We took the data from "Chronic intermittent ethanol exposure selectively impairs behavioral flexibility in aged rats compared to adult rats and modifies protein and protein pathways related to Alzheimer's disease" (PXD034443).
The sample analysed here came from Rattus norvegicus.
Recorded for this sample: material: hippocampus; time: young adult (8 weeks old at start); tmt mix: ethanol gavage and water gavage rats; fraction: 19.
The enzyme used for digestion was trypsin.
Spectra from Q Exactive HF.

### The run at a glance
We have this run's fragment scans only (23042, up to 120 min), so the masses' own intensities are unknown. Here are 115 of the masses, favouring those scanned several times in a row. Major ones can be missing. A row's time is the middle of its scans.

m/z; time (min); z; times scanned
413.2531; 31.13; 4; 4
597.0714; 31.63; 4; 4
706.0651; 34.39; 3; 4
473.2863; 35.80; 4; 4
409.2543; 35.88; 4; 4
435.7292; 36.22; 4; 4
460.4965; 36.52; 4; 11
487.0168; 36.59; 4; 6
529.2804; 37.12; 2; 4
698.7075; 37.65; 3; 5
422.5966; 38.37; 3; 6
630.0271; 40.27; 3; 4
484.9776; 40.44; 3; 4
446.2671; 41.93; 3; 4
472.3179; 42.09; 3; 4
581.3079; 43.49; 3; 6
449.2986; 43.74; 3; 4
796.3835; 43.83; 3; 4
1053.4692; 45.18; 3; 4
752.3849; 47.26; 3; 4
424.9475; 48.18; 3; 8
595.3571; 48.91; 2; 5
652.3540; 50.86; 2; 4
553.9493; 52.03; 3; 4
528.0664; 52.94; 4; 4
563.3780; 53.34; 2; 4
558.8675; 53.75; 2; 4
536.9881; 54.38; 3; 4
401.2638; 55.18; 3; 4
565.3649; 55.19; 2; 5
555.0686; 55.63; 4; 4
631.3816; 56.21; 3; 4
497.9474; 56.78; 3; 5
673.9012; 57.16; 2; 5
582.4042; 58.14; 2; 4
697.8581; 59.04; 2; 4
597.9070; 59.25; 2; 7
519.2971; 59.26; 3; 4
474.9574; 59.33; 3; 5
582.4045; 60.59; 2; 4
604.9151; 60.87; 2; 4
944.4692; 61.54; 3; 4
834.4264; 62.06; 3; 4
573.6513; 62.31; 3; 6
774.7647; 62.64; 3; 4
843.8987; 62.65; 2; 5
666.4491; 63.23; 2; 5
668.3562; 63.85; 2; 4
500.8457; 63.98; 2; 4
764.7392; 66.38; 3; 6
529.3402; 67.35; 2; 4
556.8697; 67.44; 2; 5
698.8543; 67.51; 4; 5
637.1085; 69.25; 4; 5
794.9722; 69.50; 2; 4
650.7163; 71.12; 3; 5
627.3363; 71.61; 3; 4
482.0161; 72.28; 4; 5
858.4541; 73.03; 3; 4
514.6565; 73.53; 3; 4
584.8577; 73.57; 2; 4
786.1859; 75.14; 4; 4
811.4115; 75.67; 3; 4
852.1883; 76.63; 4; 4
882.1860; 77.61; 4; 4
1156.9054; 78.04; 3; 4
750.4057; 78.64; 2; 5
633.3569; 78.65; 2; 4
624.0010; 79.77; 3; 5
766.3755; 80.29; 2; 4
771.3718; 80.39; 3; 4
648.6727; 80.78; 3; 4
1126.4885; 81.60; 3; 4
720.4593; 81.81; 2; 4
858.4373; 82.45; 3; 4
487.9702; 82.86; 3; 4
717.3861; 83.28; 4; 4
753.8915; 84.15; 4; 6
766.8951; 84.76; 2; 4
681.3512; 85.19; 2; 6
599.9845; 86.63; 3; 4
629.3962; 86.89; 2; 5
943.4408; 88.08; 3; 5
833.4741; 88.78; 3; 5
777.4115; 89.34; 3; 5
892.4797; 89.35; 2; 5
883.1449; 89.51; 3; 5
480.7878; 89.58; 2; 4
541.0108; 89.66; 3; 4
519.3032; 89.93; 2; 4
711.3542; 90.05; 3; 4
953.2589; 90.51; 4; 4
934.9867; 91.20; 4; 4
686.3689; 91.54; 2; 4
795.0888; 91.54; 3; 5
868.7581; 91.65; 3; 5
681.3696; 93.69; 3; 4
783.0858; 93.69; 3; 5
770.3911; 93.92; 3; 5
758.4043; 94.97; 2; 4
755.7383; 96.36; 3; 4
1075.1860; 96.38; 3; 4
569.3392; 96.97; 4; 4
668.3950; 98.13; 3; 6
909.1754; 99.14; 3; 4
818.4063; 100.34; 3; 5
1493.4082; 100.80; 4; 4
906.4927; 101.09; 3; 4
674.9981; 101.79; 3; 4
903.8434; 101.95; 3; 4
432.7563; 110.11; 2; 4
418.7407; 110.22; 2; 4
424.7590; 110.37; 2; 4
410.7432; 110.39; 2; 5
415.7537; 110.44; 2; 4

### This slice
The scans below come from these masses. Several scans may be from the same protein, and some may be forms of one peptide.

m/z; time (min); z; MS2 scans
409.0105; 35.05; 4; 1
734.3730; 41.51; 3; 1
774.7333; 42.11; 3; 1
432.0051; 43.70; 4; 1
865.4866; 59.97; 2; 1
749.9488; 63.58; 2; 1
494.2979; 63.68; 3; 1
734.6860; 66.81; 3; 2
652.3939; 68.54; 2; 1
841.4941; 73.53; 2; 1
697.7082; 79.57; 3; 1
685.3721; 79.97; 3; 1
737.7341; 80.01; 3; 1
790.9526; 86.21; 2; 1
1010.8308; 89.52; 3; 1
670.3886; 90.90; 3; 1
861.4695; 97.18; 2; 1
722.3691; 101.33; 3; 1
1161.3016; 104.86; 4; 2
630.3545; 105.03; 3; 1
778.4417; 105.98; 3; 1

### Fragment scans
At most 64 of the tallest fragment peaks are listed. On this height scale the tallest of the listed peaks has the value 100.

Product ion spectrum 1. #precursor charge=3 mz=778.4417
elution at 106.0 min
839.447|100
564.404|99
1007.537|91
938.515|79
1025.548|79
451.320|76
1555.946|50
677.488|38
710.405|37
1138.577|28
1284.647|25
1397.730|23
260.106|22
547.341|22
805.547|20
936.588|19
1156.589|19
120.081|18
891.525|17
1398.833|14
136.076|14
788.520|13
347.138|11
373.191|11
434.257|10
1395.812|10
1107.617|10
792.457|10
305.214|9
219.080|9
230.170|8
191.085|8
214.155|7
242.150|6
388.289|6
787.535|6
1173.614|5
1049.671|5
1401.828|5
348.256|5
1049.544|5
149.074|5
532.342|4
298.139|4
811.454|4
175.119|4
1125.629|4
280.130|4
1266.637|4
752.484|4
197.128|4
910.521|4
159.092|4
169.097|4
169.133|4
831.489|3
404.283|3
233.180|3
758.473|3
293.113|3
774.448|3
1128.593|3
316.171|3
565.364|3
Peak identities: 451.32 [y1], 564.40 [y2], 677.49 [y3], 805.55 [y4], 936.59 [y5], 1049.67 [y6], 1395.81 [y9], 434.26 [b1], 547.34 [b2], 710.41 [b3], 839.45 [b4], 938.52 [b5], 1025.55 [b6], 1156.59 [b7], 1284.65 [b8], 1397.73 [b9], 787.54 [y4-H2O], 788.52 [y4-NH3], 1007.54 [b6-H2O], 1138.58 [b7-H2O], 1266.64 [b8-H2O], 811.45 [a4], 910.52 [a5], 1128.59 [a7], 191.09 [SM-CO internal], 214.16 [QL-CO internal], 219.08 [SM internal], 242.15 [QL internal], 260.11 [MQ internal], 293.11 [YE internal], 347.14 [SMQ internal], 373.19 [MQL internal], 136.08 [immonium Y], 305.21 [cleaved tag]
Leading candidate: [+304.2071]-EIYEVSMQLMQILK[+304.2071]
Est. probability: 0.99
Alternative assignments: none
Source protein: FRY microtubule binding protein (Fry, A0A096MKB4)

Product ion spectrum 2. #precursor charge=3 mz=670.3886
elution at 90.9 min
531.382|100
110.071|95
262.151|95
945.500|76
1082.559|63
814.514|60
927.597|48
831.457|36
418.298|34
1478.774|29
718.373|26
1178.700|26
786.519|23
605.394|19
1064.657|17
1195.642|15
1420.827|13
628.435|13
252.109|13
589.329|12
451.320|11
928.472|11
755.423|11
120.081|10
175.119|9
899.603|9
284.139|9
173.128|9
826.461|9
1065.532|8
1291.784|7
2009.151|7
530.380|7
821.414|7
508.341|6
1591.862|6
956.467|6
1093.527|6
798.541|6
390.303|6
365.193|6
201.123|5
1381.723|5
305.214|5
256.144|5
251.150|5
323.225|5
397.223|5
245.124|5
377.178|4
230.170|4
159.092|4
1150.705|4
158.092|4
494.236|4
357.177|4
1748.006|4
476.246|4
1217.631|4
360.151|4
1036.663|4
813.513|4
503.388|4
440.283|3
Peak identities: 175.12 [y1], 262.15 [y2], 377.18 [y3], 476.25 [y4], 589.33 [y5], 718.37 [y6], 831.46 [y7], 945.50 [y8], 1082.56 [y9], 1195.64 [y10], 1381.72 [y11], 1478.77 [y12], 1591.86 [y13], 418.30 [b1], 531.38 [b2], 628.44 [b3], 814.51 [b4], 927.60 [b5], 1064.66 [b6], 1178.70 [b7], 1291.78 [b8], 1420.83 [b9], 1748.01 [b12], 158.09 [y1-NH3], 245.12 [y2-NH3], 360.15 [y3-NH3], 928.47 [y8-NH3], 1065.53 [y9-NH3], 390.30 [a1], 503.39 [a2], 786.52 [a4], 899.60 [a5], 1036.66 [a6], 1150.71 [a7], 2009.15 [p], 251.15 [LH internal], 252.11 [HN internal], 256.14 [PW-CO internal], 284.14 [PW internal], 357.18 [NIE internal], 365.19 [LHN internal], 397.22 [LPW internal], 494.24 [HNIE internal], 110.07 [immonium H], 159.09 [immonium W], 305.21 [cleaved tag]
Leading candidate: [+304.2071]-LLPWLHNIELVDSR
Est. probability: 0.99
Alternative assignments: none
Source protein: FRY microtubule binding protein (Fry, A0A096MKB4)

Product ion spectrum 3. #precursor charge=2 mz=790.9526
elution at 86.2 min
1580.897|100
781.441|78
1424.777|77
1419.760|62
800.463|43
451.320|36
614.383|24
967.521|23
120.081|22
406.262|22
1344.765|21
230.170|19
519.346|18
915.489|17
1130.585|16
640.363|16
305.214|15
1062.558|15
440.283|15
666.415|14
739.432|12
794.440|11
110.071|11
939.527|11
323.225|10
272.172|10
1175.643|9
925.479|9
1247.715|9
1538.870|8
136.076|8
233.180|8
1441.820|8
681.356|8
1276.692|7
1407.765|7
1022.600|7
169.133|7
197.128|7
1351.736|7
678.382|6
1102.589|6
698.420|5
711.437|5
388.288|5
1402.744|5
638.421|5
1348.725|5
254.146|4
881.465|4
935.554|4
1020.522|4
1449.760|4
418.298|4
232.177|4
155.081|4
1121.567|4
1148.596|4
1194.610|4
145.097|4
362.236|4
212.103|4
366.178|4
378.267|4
Peak identities: 451.32 [y1], 614.38 [y2], 800.46 [y3], 915.49 [y4], 1062.56 [y5], 1175.64 [y6], 406.26 [b1], 519.35 [b2], 666.42 [b3], 781.44 [b4], 967.52 [b5], 1130.59 [b6], 378.27 [a1], 638.42 [a3], 939.53 [a5], 1102.59 [a6], 1580.90 [p], 120.08 [immonium F], 136.08 [immonium Y], 305.21 [cleaved tag]
Leading candidate: [+304.2071]-TLFDWYK[+304.2071]
Est. probability: 0.99
Alternative assignments: none
Source protein: FRY microtubule binding protein (Fry, A0A096MKB4)

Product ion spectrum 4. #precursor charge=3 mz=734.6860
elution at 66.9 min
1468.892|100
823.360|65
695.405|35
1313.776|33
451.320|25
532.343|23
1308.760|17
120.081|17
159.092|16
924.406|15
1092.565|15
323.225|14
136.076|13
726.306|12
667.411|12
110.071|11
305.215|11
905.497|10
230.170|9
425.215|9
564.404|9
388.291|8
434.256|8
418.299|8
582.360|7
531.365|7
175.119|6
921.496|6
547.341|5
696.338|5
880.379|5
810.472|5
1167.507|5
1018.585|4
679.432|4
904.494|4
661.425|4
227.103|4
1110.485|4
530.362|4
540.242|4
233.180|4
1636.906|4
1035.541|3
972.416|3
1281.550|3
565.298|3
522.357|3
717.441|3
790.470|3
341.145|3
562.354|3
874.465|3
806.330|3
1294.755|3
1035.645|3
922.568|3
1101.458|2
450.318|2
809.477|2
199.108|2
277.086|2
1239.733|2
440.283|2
Peak identities: 175.12 [y1], 425.22 [y3], 540.24 [y4], 726.31 [y6], 823.36 [y7], 924.41 [y8], 1110.49 [y9], 1167.51 [y10], 1281.55 [y11], 418.30 [b1], 532.34 [b2], 695.41 [b3], 921.50 [b5], 1035.54 [b6], 1092.57 [b7], 806.33 [y7-NH3], 667.41 [a3], 199.11 [TP internal], 227.10 [PE internal], 341.15 [PEN internal], 136.08 [immonium Y], 159.09 [immonium W], 305.22 [cleaved tag]
Leading candidate: [+304.2071]-LNYPENGWTPGEDSYR
Est. probability: 0.99
Alternative assignments: none
Source protein: Neuropilin-1 (Nrp1, Q9QWJ9)

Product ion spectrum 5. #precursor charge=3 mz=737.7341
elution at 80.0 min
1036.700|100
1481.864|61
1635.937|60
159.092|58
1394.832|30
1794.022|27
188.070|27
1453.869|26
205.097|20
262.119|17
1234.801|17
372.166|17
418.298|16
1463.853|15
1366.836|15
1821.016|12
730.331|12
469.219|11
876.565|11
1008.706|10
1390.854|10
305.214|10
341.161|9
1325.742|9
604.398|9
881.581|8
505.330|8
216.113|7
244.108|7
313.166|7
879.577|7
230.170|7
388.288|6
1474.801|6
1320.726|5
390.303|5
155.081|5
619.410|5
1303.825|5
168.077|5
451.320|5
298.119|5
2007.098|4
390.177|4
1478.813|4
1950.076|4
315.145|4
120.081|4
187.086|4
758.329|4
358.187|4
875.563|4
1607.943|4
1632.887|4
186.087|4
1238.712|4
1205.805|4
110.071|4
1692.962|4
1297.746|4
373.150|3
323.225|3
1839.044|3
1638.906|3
Peak identities: 205.10 [y1], 262.12 [y2], 390.18 [y3], 730.33 [y6], 418.30 [b1], 505.33 [b2], 604.40 [b3], 1036.70 [b4], 1234.80 [b6], 1394.83 [b7], 1481.86 [b8], 1635.94 [b10], 1950.08 [b12], 2007.10 [b13], 187.09 [y1-H2O], 244.11 [y2-H2O], 372.17 [y3-H2O], 373.15 [y3-NH3], 1463.85 [b8-H2O], 390.30 [a1], 1008.71 [a4], 1366.84 [a7], 1453.87 [a8], 1607.94 [a10], 155.08 [PG internal], 186.09 [QG internal], 315.15 [WQ internal], 341.16 [PGW internal], 469.22 [PGWQ internal], 619.41 [SVK[+304.2071] internal], 159.09 [immonium W], 305.21 [cleaved tag]
Leading candidate: [+304.2071]-ISVK[+304.2071]PTC[+57.0215]SPGWQGW
Est. probability: 0.99
Alternative assignments: none
Source protein: Calsyntenin-1 (Clstn1, Q6Q0N0)

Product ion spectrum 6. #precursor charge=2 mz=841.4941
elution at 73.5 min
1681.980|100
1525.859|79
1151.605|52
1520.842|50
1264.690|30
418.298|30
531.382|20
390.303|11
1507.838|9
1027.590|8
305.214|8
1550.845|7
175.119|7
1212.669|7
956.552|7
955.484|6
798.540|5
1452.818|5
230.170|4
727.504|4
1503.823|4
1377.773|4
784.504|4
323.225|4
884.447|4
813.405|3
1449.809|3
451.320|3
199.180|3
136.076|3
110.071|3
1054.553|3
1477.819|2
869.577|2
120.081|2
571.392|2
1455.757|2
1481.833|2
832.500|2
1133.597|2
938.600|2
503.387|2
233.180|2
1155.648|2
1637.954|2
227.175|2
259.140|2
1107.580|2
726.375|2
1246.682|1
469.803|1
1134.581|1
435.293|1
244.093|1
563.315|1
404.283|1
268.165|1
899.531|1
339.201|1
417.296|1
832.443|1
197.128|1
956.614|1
Peak identities: 175.12 [y1], 563.32 [y5], 726.38 [y6], 813.41 [y7], 884.45 [y8], 955.48 [y9], 1054.55 [y10], 1151.61 [y11], 1264.69 [y12], 418.30 [b1], 531.38 [b2], 727.50 [b4], 798.54 [b5], 869.58 [b6], 956.61 [b7], 259.14 [y2-NH3], 1133.60 [y11-H2O], 1134.58 [y11-NH3], 1246.68 [y12-H2O], 938.60 [b7-H2O], 390.30 [a1], 503.39 [a2], 1681.98 [p], 268.17 [PVA internal], 339.20 [PVAA internal], 136.08 [immonium Y], 305.21 [cleaved tag]
Leading candidate: [+304.2071]-ILPVAASYSTVTR
Est. probability: 0.99
Alternative assignments: none
Source protein: Gamma-tubulin complex component (Tubgcp2, A6HXD6)

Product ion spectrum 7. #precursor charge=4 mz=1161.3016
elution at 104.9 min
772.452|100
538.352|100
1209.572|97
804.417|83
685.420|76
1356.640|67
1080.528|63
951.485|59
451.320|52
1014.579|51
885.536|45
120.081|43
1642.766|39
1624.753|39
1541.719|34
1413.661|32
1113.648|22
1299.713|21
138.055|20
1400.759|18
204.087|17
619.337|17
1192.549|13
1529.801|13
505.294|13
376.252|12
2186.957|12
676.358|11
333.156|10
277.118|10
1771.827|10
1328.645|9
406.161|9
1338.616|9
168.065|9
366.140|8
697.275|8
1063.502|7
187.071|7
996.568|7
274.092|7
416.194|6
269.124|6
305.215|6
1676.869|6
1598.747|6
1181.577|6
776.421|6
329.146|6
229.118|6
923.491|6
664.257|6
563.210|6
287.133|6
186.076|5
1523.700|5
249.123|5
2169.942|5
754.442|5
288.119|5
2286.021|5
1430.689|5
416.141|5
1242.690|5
Peak identities: 451.32 [y1], 538.35 [y2], 685.42 [y3], 772.45 [y4], 885.54 [y5], 1014.58 [y6], 1113.65 [y7], 1242.69 [y8], 1299.71 [y9], 1400.76 [y10], 1529.80 [y11], 1676.87 [y12], 376.25 [b1], 505.29 [b2], 619.34 [b3], 676.36 [b4], 804.42 [b5], 951.49 [b6], 1080.53 [b7], 1209.57 [b8], 1356.64 [b9], 1413.66 [b10], 1541.72 [b11], 1642.77 [b12], 754.44 [y4-H2O], 996.57 [y6-H2O], 1063.50 [b7-NH3], 1192.55 [b8-NH3], 1338.62 [b9-H2O], 1523.70 [b11-H2O], 1624.75 [b12-H2O], 1771.83 [b13-H2O], 2186.96 [b17-H2O], 2286.02 [b18-H2O], 776.42 [a5], 923.49 [a6], 1181.58 [a8], 1328.65 [a9], 187.07 [GE internal], 229.12 [EV internal], 249.12 [TF internal], 269.12 [GQT-H2O internal], 277.12 [FE internal], 287.13 [GQT internal], 288.12 [ETG internal], 329.15 [NDV internal], 333.16 [GQF internal], 406.16 [FEE internal], 416.14 [GEND internal], 120.08 [immonium F], 305.22 [cleaved tag]
Leading candidate: [+304.2071]-AENGQFEEFGQTFGENDVIGC[+57.0215]FANFETGEVELSFSK[+304.2071]
Est. probability: 0.99
Alternative assignments: none
Source protein: Heterogeneous nuclear ribonucleoprotein U-like protein 2 (Hnrnpul2, A6HZV0)

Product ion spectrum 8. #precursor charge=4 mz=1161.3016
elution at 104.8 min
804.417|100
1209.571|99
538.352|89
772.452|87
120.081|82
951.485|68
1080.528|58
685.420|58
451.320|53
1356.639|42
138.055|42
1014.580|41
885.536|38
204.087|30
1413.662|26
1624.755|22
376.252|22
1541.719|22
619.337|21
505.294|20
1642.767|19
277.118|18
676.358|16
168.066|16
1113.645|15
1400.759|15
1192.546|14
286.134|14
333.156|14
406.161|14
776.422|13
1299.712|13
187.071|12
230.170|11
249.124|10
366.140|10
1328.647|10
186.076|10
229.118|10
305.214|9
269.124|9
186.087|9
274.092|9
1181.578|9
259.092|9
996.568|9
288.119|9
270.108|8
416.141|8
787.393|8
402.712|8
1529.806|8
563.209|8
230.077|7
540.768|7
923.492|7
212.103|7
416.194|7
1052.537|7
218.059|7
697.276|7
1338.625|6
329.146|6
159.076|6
The same precursor as scan 7 and at about the same time. Recurring here: scan 7's y3, y4, y5, y6, y7, y9, y10 and y11.
Peak identities: 451.32 [y1], 538.35 [y2], 685.42 [y3], 772.45 [y4], 885.54 [y5], 1014.58 [y6], 1113.65 [y7], 1299.71 [y9], 1400.76 [y10], 1529.81 [y11], 376.25 [b1], 505.29 [b2], 619.34 [b3], 676.36 [b4], 804.42 [b5], 951.49 [b6], 1080.53 [b7], 1209.57 [b8], 1356.64 [b9], 1413.66 [b10], 1541.72 [b11], 1642.77 [b12], 996.57 [y6-H2O], 787.39 [b5-NH3], 1192.55 [b8-NH3], 1338.63 [b9-H2O], 1624.76 [b12-H2O], 776.42 [a5], 923.49 [a6], 1052.54 [a7], 1181.58 [a8], 1328.65 [a9], 159.08 [TG internal], 186.09 [GQ internal], 187.07 [GE internal], 218.06 [GC[+57.0215] internal], 229.12 [EV internal], 230.08 [ND internal], 249.12 [TF internal], 259.09 [EE internal], 270.11 [ETG-H2O internal], 277.12 [FE internal], 288.12 [ETG internal], 329.15 [NDV internal], 333.16 [GQF internal], 406.16 [FEE internal], 416.14 [GEND internal], 120.08 [immonium F], 305.21 [cleaved tag]
Leading candidate: [+304.2071]-AENGQFEEFGQTFGENDVIGC[+57.0215]FANFETGEVELSFSK[+304.2071]
Est. probability: 0.99
Alternative assignments: none
Source protein: Heterogeneous nuclear ribonucleoprotein U-like protein 2 (Hnrnpul2, A6HZV0)

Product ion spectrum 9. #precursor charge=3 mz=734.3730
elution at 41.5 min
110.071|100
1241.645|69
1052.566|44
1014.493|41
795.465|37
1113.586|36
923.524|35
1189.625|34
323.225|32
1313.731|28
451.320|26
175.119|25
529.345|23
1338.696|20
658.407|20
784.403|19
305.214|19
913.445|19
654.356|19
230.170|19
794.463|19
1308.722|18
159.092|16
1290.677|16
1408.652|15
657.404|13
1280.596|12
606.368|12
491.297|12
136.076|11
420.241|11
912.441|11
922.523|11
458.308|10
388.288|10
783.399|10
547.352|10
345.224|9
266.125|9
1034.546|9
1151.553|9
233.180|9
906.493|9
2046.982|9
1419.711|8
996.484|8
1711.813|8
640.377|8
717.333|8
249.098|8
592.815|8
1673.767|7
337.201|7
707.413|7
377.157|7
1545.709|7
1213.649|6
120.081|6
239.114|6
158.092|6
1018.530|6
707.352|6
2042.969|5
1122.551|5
Peak identities: 175.12 [y1], 345.22 [y3], 458.31 [y4], 529.35 [y5], 657.40 [y6], 794.46 [y7], 922.52 [y8], 491.30 [b1], 654.36 [b2], 783.40 [b3], 912.44 [b4], 158.09 [y1-NH3], 640.38 [y6-NH3], 1034.55 [y9-NH3], 110.07 [immonium H], 136.08 [immonium Y], 159.09 [immonium W], 305.21 [cleaved tag]
Leading candidate: [+304.2071]-WYEETHEQHQALGIR
Est. probability: 0.99
Alternative assignments: none
Source protein: Microtubule-associated protein 1S (Map1s, P0C5W1)

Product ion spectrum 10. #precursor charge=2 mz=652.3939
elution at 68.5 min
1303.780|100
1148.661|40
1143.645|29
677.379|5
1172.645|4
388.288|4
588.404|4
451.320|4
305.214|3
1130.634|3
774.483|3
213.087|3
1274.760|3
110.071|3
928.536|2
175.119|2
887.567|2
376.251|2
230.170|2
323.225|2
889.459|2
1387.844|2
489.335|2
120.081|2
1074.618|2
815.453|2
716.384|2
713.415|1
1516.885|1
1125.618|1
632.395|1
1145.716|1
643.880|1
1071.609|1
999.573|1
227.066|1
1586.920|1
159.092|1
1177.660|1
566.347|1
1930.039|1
Peak identities: 175.12 [y1], 716.38 [y5], 815.45 [y6], 928.54 [y7], 376.25 [b1], 489.34 [b2], 588.40 [b3], 774.48 [b4], 887.57 [b5], 643.88 [p-NH3++], 1303.78 [p], 159.09 [immonium W], 305.21 [cleaved tag]
Leading candidate: [+304.2071]-AIVWLQNR
Est. probability: 0.90
Alternative assignments: none
Source protein: E3 ubiquitin-protein ligase (Hectd1, D3ZLS5)

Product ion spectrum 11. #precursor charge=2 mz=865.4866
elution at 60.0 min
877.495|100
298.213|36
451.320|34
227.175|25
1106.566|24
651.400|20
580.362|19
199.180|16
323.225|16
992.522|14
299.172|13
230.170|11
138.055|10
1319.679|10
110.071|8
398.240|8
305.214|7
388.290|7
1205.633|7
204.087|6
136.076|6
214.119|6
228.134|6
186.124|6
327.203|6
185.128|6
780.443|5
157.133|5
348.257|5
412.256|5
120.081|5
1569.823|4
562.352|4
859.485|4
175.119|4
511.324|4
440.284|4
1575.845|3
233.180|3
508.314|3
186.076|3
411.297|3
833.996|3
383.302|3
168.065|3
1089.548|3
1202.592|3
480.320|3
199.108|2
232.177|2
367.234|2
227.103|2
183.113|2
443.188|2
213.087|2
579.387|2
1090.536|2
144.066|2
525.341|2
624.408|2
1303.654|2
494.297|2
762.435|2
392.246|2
Peak identities: 451.32 [y1], 580.36 [y2], 651.40 [y3], 780.44 [y4], 877.50 [y5], 992.52 [y6], 1106.57 [y7], 1205.63 [y8], 1319.68 [y9], 227.18 [b2], 298.21 [b3], 411.30 [b4], 525.34 [b5], 624.41 [b6], 562.35 [y2-H2O], 762.44 [y4-H2O], 859.49 [y5-H2O], 1089.55 [y7-NH3], 508.31 [b5-NH3], 199.18 [a2], 383.30 [a4], 157.13 [IA-CO internal], 185.13 [IA internal], 186.12 [NV-CO internal], 199.11 [PE-CO internal], 213.09 [DP internal], 214.12 [NV internal], 227.10 [PE internal], 228.13 [IN internal], 299.17 [AIN internal], 327.20 [INV internal], 398.24 [AINV internal], 412.26 [IAIN internal], 443.19 [NVND internal], 305.21 [cleaved tag]
Leading candidate: IIAINVNDPEAEK[+304.2071]
Est. probability: 0.99
Alternative assignments: none
Source protein: inorganic diphosphatase (Ppa2, A6HVU8)

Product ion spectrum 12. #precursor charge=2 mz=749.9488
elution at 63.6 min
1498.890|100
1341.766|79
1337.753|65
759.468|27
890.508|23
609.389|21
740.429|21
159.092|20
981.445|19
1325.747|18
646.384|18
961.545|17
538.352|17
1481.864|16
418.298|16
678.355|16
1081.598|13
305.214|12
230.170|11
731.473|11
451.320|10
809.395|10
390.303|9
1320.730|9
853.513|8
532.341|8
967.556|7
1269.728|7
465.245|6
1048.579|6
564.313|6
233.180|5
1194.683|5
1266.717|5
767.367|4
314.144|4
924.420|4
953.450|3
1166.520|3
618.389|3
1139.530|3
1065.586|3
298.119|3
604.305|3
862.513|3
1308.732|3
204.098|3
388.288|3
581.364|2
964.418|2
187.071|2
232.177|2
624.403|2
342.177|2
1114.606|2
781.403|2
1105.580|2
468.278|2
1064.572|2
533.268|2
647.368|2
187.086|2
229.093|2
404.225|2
Peak identities: 451.32 [y1], 538.35 [y2], 609.39 [y3], 740.43 [y4], 853.51 [y5], 967.56 [y6], 1081.60 [y7], 418.30 [b1], 532.34 [b2], 646.38 [b3], 759.47 [b4], 890.51 [b5], 961.55 [b6], 1048.58 [b7], 1064.57 [y7-NH3], 390.30 [a1], 618.39 [a3], 731.47 [a4], 862.51 [a5], 1498.89 [p], 342.18 [NNL internal], 305.21 [cleaved tag]
Leading candidate: [+304.2071]-LNNLMASK[+304.2071]
Est. probability: 0.99
Alternative assignments: none
Source protein: Gamma-aminobutyric acid receptor subunit alpha-1 (Gabra1, P62813)

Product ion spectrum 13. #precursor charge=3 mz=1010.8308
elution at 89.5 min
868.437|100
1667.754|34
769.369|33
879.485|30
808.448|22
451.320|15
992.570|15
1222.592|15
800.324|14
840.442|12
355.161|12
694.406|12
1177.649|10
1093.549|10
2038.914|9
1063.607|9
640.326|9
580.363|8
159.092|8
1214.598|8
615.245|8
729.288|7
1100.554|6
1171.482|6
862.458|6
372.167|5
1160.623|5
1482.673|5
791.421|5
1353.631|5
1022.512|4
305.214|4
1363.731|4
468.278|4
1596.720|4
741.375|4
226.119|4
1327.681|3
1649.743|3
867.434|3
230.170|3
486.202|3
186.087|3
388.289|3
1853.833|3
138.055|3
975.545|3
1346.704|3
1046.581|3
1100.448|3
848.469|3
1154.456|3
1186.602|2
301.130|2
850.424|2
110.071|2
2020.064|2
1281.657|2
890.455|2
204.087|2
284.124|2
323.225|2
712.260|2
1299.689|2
Peak identities: 451.32 [y1], 580.36 [y2], 694.41 [y3], 808.45 [y4], 879.49 [y5], 992.57 [y6], 1063.61 [y7], 1177.65 [y8], 1363.73 [y9], 468.28 [b1], 640.33 [b3], 769.37 [b4], 868.44 [b5], 1022.51 [b7], 1093.55 [b8], 1222.59 [b9], 1353.63 [b10], 1482.67 [b11], 1596.72 [b12], 1667.75 [b13], 1853.83 [b14], 2038.91 [b16], 791.42 [y4-NH3], 862.46 [y5-NH3], 975.55 [y6-NH3], 1046.58 [y7-NH3], 1160.62 [y8-NH3], 1346.70 [y9-NH3], 850.42 [b5-H2O], 1649.74 [b13-H2O], 741.38 [a4], 840.44 [a5], 186.09 [NA internal], 226.12 [PGA internal], 301.13 [WN internal], 355.16 [PGAE internal], 372.17 [NAW internal], 486.20 [PGAEM internal], 615.25 [PGAEME internal], 159.09 [immonium W], 305.21 [cleaved tag]
Leading candidate: [+304.2071]-YGDEVPGAEMENAWNALANNEK[+304.2071]
Est. probability: 0.99
Alternative assignments: none
Source protein: FRY microtubule binding protein (Fry, A0A096MKB4)

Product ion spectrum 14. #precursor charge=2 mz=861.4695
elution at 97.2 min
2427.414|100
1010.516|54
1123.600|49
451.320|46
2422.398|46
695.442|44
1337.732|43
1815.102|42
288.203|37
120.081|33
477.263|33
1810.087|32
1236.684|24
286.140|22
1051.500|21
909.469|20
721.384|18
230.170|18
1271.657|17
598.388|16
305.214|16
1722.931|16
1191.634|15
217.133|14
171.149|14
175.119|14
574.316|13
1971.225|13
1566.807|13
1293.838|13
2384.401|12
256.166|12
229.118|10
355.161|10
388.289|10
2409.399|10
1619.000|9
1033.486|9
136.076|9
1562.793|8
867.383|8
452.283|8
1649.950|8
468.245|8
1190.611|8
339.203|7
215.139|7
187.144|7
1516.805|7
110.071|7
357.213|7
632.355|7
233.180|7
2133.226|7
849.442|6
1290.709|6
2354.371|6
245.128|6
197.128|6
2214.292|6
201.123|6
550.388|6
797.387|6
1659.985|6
Peak identities: 175.12 [y1], 288.20 [y2], 909.47 [y7], 1010.52 [y8], 1123.60 [y9], 1236.68 [y10], 1337.73 [y11], 229.12 [b2], 286.14 [b3], 468.25 [b5-H2O], 201.12 [a2], 136.08 [immonium Y]
Leading candidate: LDGVTLLTLTEYDLR
Est. probability: 0.99
Alternative assignments: none
Source protein: Sphingomyelin synthase-related protein 1 (Samd8, Q641X0)

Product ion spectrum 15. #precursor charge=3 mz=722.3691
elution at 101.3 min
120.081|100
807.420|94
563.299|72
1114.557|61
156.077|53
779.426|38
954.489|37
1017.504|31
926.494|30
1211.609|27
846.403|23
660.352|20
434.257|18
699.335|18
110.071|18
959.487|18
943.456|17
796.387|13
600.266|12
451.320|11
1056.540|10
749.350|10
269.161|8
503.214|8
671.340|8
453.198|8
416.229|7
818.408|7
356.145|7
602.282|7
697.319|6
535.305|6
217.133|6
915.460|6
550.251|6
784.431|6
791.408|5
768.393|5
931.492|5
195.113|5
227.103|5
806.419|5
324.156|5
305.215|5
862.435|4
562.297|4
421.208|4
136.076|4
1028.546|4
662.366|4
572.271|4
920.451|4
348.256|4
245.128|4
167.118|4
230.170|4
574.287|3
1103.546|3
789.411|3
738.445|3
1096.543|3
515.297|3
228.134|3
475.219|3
Peak identities: 156.08 [y1], 269.16 [y2], 416.23 [y3], 515.30 [y4], 662.37 [y5], 791.41 [y6], 920.45 [y7], 1017.50 [y8], 1114.56 [y9], 1211.61 [y10], 434.26 [b1], 563.30 [b2], 660.35 [b3], 807.42 [b4], 954.49 [b5], 1096.54 [y9-H2O], 789.41 [b4-H2O], 535.31 [a2], 779.43 [a4], 926.49 [a5], 167.12 [PP-CO internal], 195.11 [PP internal], 217.13 [PF-CO internal], 227.10 [EP internal], 245.13 [PF internal], 324.16 [PPE internal], 356.15 [PEE internal], 421.21 [PPPE internal], 453.20 [PPEE internal], 503.21 [PEEF internal], 550.25 [PPPEE internal], 600.27 [PPEEF internal], 602.28 [PEEFV internal], 697.32 [PPPEEF internal], 699.34 [PPEEFV internal], 749.35 [PEEFVF internal], 110.07 [immonium H], 120.08 [immonium F], 305.22 [cleaved tag]
Leading candidate: [+304.2071]-EEPFFPPPEEFVFIH
Est. probability: 0.99
Alternative assignments: none
Source protein: Heterogeneous nuclear ribonucleoprotein U-like protein 2 (Hnrnpul2, A6HZV0)

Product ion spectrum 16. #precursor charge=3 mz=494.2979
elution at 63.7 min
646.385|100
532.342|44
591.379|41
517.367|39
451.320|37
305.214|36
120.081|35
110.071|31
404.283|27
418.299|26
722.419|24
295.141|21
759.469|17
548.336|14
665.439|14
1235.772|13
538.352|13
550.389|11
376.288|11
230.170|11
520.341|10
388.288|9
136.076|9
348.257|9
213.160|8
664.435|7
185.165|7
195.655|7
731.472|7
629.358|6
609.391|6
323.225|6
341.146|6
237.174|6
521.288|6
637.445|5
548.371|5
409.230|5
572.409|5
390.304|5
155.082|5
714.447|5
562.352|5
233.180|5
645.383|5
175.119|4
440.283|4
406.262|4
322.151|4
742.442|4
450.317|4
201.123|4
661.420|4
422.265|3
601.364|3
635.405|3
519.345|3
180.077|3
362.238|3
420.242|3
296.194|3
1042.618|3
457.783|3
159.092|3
Peak identities: -
Leading candidate: unidentified

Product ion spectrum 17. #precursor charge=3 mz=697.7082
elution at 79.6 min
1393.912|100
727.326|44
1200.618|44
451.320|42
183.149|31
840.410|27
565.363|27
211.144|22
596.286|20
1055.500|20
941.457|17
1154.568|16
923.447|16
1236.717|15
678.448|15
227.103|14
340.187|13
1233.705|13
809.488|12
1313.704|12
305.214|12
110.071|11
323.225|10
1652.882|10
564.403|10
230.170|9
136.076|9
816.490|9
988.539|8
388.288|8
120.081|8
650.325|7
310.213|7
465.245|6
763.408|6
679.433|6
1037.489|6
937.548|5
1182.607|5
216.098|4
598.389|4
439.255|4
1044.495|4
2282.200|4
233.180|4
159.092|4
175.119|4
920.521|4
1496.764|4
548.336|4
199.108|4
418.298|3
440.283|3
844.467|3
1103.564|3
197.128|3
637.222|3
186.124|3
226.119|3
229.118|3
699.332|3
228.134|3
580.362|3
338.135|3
Peak identities: 451.32 [y1], 565.36 [y2], 678.45 [y3], 809.49 [y4], 937.55 [y5], 465.25 [b1], 596.29 [b2], 727.33 [b3], 840.41 [b4], 941.46 [b5], 1055.50 [b6], 1154.57 [b7], 548.34 [y2-NH3], 920.52 [y5-NH3], 1233.71 [y8-H2O], 923.45 [b5-H2O], 1037.49 [b6-H2O], 699.33 [a3], 305.21 [cleaved tag]
Leading candidate: [+304.2071]-C[+57.0215]MMLTNVQMLNK[+304.2071]
Est. probability: 0.99
Alternative assignments: none
Source protein: FRY microtubule binding protein (Fry, A0A096MKB4)

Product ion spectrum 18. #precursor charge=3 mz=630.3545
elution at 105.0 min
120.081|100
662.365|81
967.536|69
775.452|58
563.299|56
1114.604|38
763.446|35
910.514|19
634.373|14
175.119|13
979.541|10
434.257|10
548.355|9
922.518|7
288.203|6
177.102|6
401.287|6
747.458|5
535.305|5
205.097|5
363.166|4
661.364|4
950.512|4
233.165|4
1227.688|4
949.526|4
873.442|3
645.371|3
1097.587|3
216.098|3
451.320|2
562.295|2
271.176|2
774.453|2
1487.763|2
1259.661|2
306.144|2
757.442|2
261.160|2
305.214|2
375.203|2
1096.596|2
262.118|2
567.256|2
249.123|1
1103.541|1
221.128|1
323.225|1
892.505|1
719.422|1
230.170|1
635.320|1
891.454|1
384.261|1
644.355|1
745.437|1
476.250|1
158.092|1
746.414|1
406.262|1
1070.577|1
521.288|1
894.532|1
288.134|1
Peak identities: 175.12 [y1], 288.20 [y2], 401.29 [y3], 548.36 [y4], 763.45 [y6], 910.51 [y7], 967.54 [y8], 1114.60 [y9], 1227.69 [y10], 434.26 [b1], 563.30 [b2], 662.37 [b3], 775.45 [b4], 922.52 [b5], 979.54 [b6], 158.09 [y1-NH3], 271.18 [y2-NH3], 384.26 [y3-NH3], 645.37 [y5-NH3], 745.44 [y6-H2O], 746.41 [y6-NH3], 892.51 [y7-H2O], 949.53 [y8-H2O], 950.51 [y8-NH3], 1096.60 [y9-H2O], 1097.59 [y9-NH3], 644.36 [b3-H2O], 757.44 [b4-H2O], 406.26 [a1], 535.31 [a2], 634.37 [a3], 747.46 [a4], 177.10 [FG-CO internal], 205.10 [FG internal], 216.10 [TN internal], 221.13 [FT-CO internal], 233.17 [LF-CO internal], 249.12 [FT internal], 261.16 [LF internal], 262.12 [NF internal], 288.13 [GFT-H2O internal], 306.14 [GFT internal], 363.17 [FTN internal], 375.20 [NFL internal], 476.25 [TNFL internal], 120.08 [immonium F], 305.21 [cleaved tag]
Leading candidate: [+304.2071]-EEVLFGFTNFLLR
Est. probability: 0.99
Alternative assignments: none
Source protein: FRY microtubule binding protein (Fry, A0A096MKB4)

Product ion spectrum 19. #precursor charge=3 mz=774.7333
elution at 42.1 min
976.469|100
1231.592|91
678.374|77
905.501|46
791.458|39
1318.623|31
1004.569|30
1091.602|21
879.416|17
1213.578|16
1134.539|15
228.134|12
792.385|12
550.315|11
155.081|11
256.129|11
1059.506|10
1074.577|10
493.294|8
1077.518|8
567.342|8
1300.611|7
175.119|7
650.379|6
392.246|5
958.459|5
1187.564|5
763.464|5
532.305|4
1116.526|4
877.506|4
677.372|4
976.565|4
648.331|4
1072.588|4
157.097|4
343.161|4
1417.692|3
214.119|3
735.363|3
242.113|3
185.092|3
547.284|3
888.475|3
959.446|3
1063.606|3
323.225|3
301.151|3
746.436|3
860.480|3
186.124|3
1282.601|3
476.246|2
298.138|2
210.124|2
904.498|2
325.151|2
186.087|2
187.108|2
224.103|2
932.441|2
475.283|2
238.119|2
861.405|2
Peak identities: 175.12 [y1], 476.25 [y4], 547.28 [y5], 648.33 [y6], 735.36 [y7], 792.39 [y8], 879.42 [y9], 976.47 [y10], 1077.52 [y11], 1134.54 [y12], 1231.59 [y13], 1318.62 [y14], 1417.69 [y15], 392.25 [b1], 493.29 [b2], 550.32 [b3], 678.37 [b4], 791.46 [b5], 905.50 [b6], 1004.57 [b7], 1091.60 [b8], 861.41 [y9-H2O], 958.46 [y10-H2O], 959.45 [y10-NH3], 1059.51 [y11-H2O], 1116.53 [y12-H2O], 1213.58 [y13-H2O], 1300.61 [y14-H2O], 475.28 [b2-H2O], 532.31 [b3-H2O], 888.48 [b6-NH3], 1074.58 [b8-NH3], 650.38 [a4], 763.46 [a5], 877.51 [a6], 1063.61 [a8], 155.08 [PG internal], 157.10 [SP-CO internal], 185.09 [SP internal], 186.09 [GQ internal], 186.12 [NV-CO internal], 187.11 [VS internal], 214.12 [NV internal], 224.10 [SPG-H2O internal], 228.13 [LN internal], 238.12 [PGT-H2O internal], 242.11 [SPG internal], 256.13 [PGT internal], 301.15 [NVS internal], 343.16 [SPGT internal]
Leading candidate: [+304.2071]-STGQLNVSPGTPSGSTATAER
Est. probability: 0.99
Alternative assignments: none
Source protein: FRY microtubule binding protein (Fry, A0A096MKB4)

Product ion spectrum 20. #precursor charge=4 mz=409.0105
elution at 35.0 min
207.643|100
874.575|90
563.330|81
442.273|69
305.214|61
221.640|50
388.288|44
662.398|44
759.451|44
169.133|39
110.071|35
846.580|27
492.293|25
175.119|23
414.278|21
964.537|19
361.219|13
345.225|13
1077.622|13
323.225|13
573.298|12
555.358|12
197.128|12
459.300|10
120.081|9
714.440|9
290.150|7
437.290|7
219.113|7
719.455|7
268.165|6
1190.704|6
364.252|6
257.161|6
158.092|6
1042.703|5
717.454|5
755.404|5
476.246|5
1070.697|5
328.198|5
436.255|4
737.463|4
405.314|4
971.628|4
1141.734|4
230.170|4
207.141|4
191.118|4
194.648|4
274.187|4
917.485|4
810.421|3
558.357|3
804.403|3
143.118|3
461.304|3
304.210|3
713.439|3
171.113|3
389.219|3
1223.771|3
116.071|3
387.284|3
Peak identities: 175.12 [y1], 274.19 [y2], 345.23 [y3], 492.29 [y4], 563.33 [y5], 662.40 [y6], 759.45 [y7], 442.27 [b1], 221.64 [b1++], 874.58 [b2], 971.63 [b3], 1070.70 [b4], 1141.73 [b5], 158.09 [y1-NH3], 257.16 [y2-NH3], 328.20 [y3-NH3], 414.28 [a1], 846.58 [a2], 1042.70 [a4], 143.12 [VA-CO internal], 169.13 [PV-CO internal], 171.11 [VA internal], 191.12 [AF-CO internal], 197.13 [PV internal], 219.11 [AF internal], 268.17 [PVA internal], 290.15 [AFA internal], 389.22 [VAFA internal], 110.07 [immonium H], 120.08 [immonium F], 305.21 [cleaved tag]
Leading candidate: [+304.2071]-HK[+304.2071]PVAFAVR
Est. probability: 0.99
Alternative assignments: none
Source protein: Voltage-dependent L-type calcium channel subunit beta-3 (Cacnb3, P54287)

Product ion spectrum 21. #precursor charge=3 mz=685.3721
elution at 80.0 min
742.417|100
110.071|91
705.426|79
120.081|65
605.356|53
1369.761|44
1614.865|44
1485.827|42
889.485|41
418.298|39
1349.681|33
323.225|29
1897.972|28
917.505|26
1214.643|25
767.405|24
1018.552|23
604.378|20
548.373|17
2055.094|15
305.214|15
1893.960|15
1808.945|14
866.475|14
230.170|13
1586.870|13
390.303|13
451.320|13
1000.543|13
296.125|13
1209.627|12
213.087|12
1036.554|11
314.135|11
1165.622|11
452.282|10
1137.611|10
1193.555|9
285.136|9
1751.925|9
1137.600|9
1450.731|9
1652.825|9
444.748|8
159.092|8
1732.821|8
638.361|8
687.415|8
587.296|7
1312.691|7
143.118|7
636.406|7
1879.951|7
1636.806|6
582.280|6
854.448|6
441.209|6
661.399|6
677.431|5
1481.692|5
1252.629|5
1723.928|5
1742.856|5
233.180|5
Peak identities: 451.32 [y1], 605.36 [y3], 742.42 [y4], 889.49 [y5], 1036.55 [y6], 1137.60 [y7], 1252.63 [y8], 1349.68 [y9], 1450.73 [y10], 1636.81 [y11], 418.30 [b1], 604.38 [b2], 705.43 [b3], 917.51 [b5], 1018.55 [b6], 1165.62 [b7], 1312.69 [b8], 687.42 [b3-H2O], 1000.54 [b6-H2O], 390.30 [a1], 677.43 [a3], 213.09 [PD internal], 285.14 [FH internal], 296.13 [TPD-H2O internal], 314.14 [TPD internal], 110.07 [immonium H], 120.08 [immonium F], 159.09 [immonium W], 305.21 [cleaved tag]
Leading candidate: [+304.2071]-IWTPDTFFHN[-17.0265]GK[+304.2071]
Est. probability: 0.75
Alternative assignments: none
Source protein: Gamma-aminobutyric acid receptor subunit alpha-1 (Gabra1, P62813) (or a close relative), if the peptide is right

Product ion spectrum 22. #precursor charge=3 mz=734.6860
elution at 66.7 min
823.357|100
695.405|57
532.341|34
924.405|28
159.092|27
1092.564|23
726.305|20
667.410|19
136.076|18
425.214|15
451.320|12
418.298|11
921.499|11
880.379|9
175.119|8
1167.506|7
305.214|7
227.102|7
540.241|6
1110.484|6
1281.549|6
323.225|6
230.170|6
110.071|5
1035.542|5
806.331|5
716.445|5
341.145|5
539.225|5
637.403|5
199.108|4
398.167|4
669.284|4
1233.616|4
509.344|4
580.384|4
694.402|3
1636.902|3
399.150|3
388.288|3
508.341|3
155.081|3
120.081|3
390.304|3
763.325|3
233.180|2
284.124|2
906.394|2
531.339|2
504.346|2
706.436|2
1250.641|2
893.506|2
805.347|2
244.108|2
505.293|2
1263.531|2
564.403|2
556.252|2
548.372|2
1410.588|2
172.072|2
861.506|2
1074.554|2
The same precursor as scan 4 and at about the same time. Shared peaks include that scan's y3, y4, y6, y7, y8, y9, y10 and y11.
Peak identities: 175.12 [y1], 425.21 [y3], 540.24 [y4], 669.28 [y5], 726.31 [y6], 823.36 [y7], 924.41 [y8], 1110.48 [y9], 1167.51 [y10], 1281.55 [y11], 1410.59 [y12], 418.30 [b1], 532.34 [b2], 695.41 [b3], 921.50 [b5], 1035.54 [b6], 1092.56 [b7], 805.35 [y7-H2O], 806.33 [y7-NH3], 906.39 [y8-H2O], 1263.53 [y11-H2O], 1074.55 [b7-H2O], 390.30 [a1], 504.35 [a2], 667.41 [a3], 893.51 [a5], 155.08 [PG internal], 172.07 [NG internal], 199.11 [TP internal], 227.10 [PE internal], 244.11 [GW internal], 284.12 [PGE internal], 341.15 [PEN internal], 398.17 [PENG internal], 399.15 [PGED internal], 136.08 [immonium Y], 159.09 [immonium W], 305.21 [cleaved tag]
Leading candidate: [+304.2071]-LNYPENGWTPGEDSYR
Est. probability: 0.99
Alternative assignments: none
Source protein: Neuropilin-1 (Nrp1, Q9QWJ9)

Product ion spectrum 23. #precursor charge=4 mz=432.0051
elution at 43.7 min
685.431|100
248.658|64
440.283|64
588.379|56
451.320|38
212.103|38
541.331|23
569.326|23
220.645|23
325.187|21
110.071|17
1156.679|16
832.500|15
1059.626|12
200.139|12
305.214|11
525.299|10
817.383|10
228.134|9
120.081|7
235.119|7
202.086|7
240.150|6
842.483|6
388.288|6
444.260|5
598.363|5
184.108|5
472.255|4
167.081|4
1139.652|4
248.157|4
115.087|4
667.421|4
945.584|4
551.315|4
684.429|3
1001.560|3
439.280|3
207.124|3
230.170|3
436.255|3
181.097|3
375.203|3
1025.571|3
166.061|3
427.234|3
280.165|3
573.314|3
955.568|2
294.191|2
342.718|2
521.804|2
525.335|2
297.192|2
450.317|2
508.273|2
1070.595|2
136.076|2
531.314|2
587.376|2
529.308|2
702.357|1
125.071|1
Peak identities: 451.32 [y1], 588.38 [y2], 685.43 [y3], 832.50 [y4], 945.58 [y5], 1059.63 [y6], 1156.68 [y7], 569.33 [b2], 667.42 [y3-H2O], 521.80 [y6-NH3++], 1139.65 [y7-NH3], 551.32 [b2-H2O], 440.28 [a1], 541.33 [a2], 184.11 [PN-CO internal], 200.14 [NI-CO internal], 207.12 [PH-CO internal], 212.10 [PN internal], 228.13 [NI internal], 235.12 [PH internal], 325.19 [PNI internal], 375.20 [NIF internal], 472.26 [PNIF internal], 110.07 [immonium H], 120.08 [immonium F], 136.08 [immonium Y], 305.21 [cleaved tag]
Leading candidate: [+304.2071]-YTPNIFPHK[+304.2071]
Est. probability: 0.99
Alternative assignments: none
Source protein: inorganic diphosphatase (Ppa2, A6HVU8)

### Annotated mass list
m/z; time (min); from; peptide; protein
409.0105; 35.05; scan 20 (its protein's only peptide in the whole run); [+304.2071]-HK[+304.2071]PVAFAVR; Cacnb3 (rests on one peptide)
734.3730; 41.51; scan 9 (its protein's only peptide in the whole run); [+304.2071]-WYEETHEQHQALGIR; Map1s (rests on one peptide)
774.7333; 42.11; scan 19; [+304.2071]-STGQLNVSPGTPSGSTATAER; Fry
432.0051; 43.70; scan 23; [+304.2071]-YTPNIFPHK[+304.2071]; Ppa2
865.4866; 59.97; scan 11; IIAINVNDPEAEK[+304.2071]; Ppa2
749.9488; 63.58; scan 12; [+304.2071]-LNNLMASK[+304.2071]; Gabra1
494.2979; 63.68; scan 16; no label; -
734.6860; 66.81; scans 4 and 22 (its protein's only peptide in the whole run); [+304.2071]-LNYPENGWTPGEDSYR; Nrp1 (rests on one peptide)
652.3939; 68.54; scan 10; [+304.2071]-AIVWLQNR; Hectd1
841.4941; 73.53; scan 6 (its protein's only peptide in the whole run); [+304.2071]-ILPVAASYSTVTR; Tubgcp2 (rests on one peptide)
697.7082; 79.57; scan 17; [+304.2071]-C[+57.0215]MMLTNVQMLNK[+304.2071]; Fry
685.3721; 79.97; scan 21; [+304.2071]-IWTPDTFFHN[-17.0265]GK[+304.2071] (uncertain); Gabra1 (or a close relative), if the peptide is right
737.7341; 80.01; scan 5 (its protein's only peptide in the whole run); [+304.2071]-ISVK[+304.2071]PTC[+57.0215]SPGWQGW; Clstn1 (rests on one peptide)
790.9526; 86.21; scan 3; [+304.2071]-TLFDWYK[+304.2071]; Fry
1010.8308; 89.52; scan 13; [+304.2071]-YGDEVPGAEMENAWNALANNEK[+304.2071]; Fry
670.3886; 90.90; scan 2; [+304.2071]-LLPWLHNIELVDSR; Fry
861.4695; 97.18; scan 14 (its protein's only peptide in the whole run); LDGVTLLTLTEYDLR; Samd8 (rests on one peptide)
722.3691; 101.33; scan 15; [+304.2071]-EEPFFPPPEEFVFIH; Hnrnpul2
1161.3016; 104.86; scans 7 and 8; [+304.2071]-AENGQFEEFGQTFGENDVIGC[+57.0215]FANFETGEVELSFSK[+304.2071]; Hnrnpul2
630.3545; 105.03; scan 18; [+304.2071]-EEVLFGFTNFLLR; Fry
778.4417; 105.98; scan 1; [+304.2071]-EIYEVSMQLMQILK[+304.2071]; Fry

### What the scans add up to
- Scans 1, 2, 3, 13, 17, 18 and 19: 7 peptides of FRY microtubule binding protein (Fry, A0A096MKB4). These scans cover residues 172-178, 622-633, 705-717, 1316-1329, 1404-1417, 1470-1491 and 1999-2019 of its 3056 residues.
- Scans 7, 8 and 15: 2 peptides of Heterogeneous nuclear ribonucleoprotein U-like protein 2 (Hnrnpul2, A6HZV0). These scans cover residues 354-389 and 429-443 of its 758 residues.
- Scans 11 and 23: 2 peptides of inorganic diphosphatase (Ppa2, A6HVU8). These scans cover residues 123-131 and 170-182 of its 301 residues.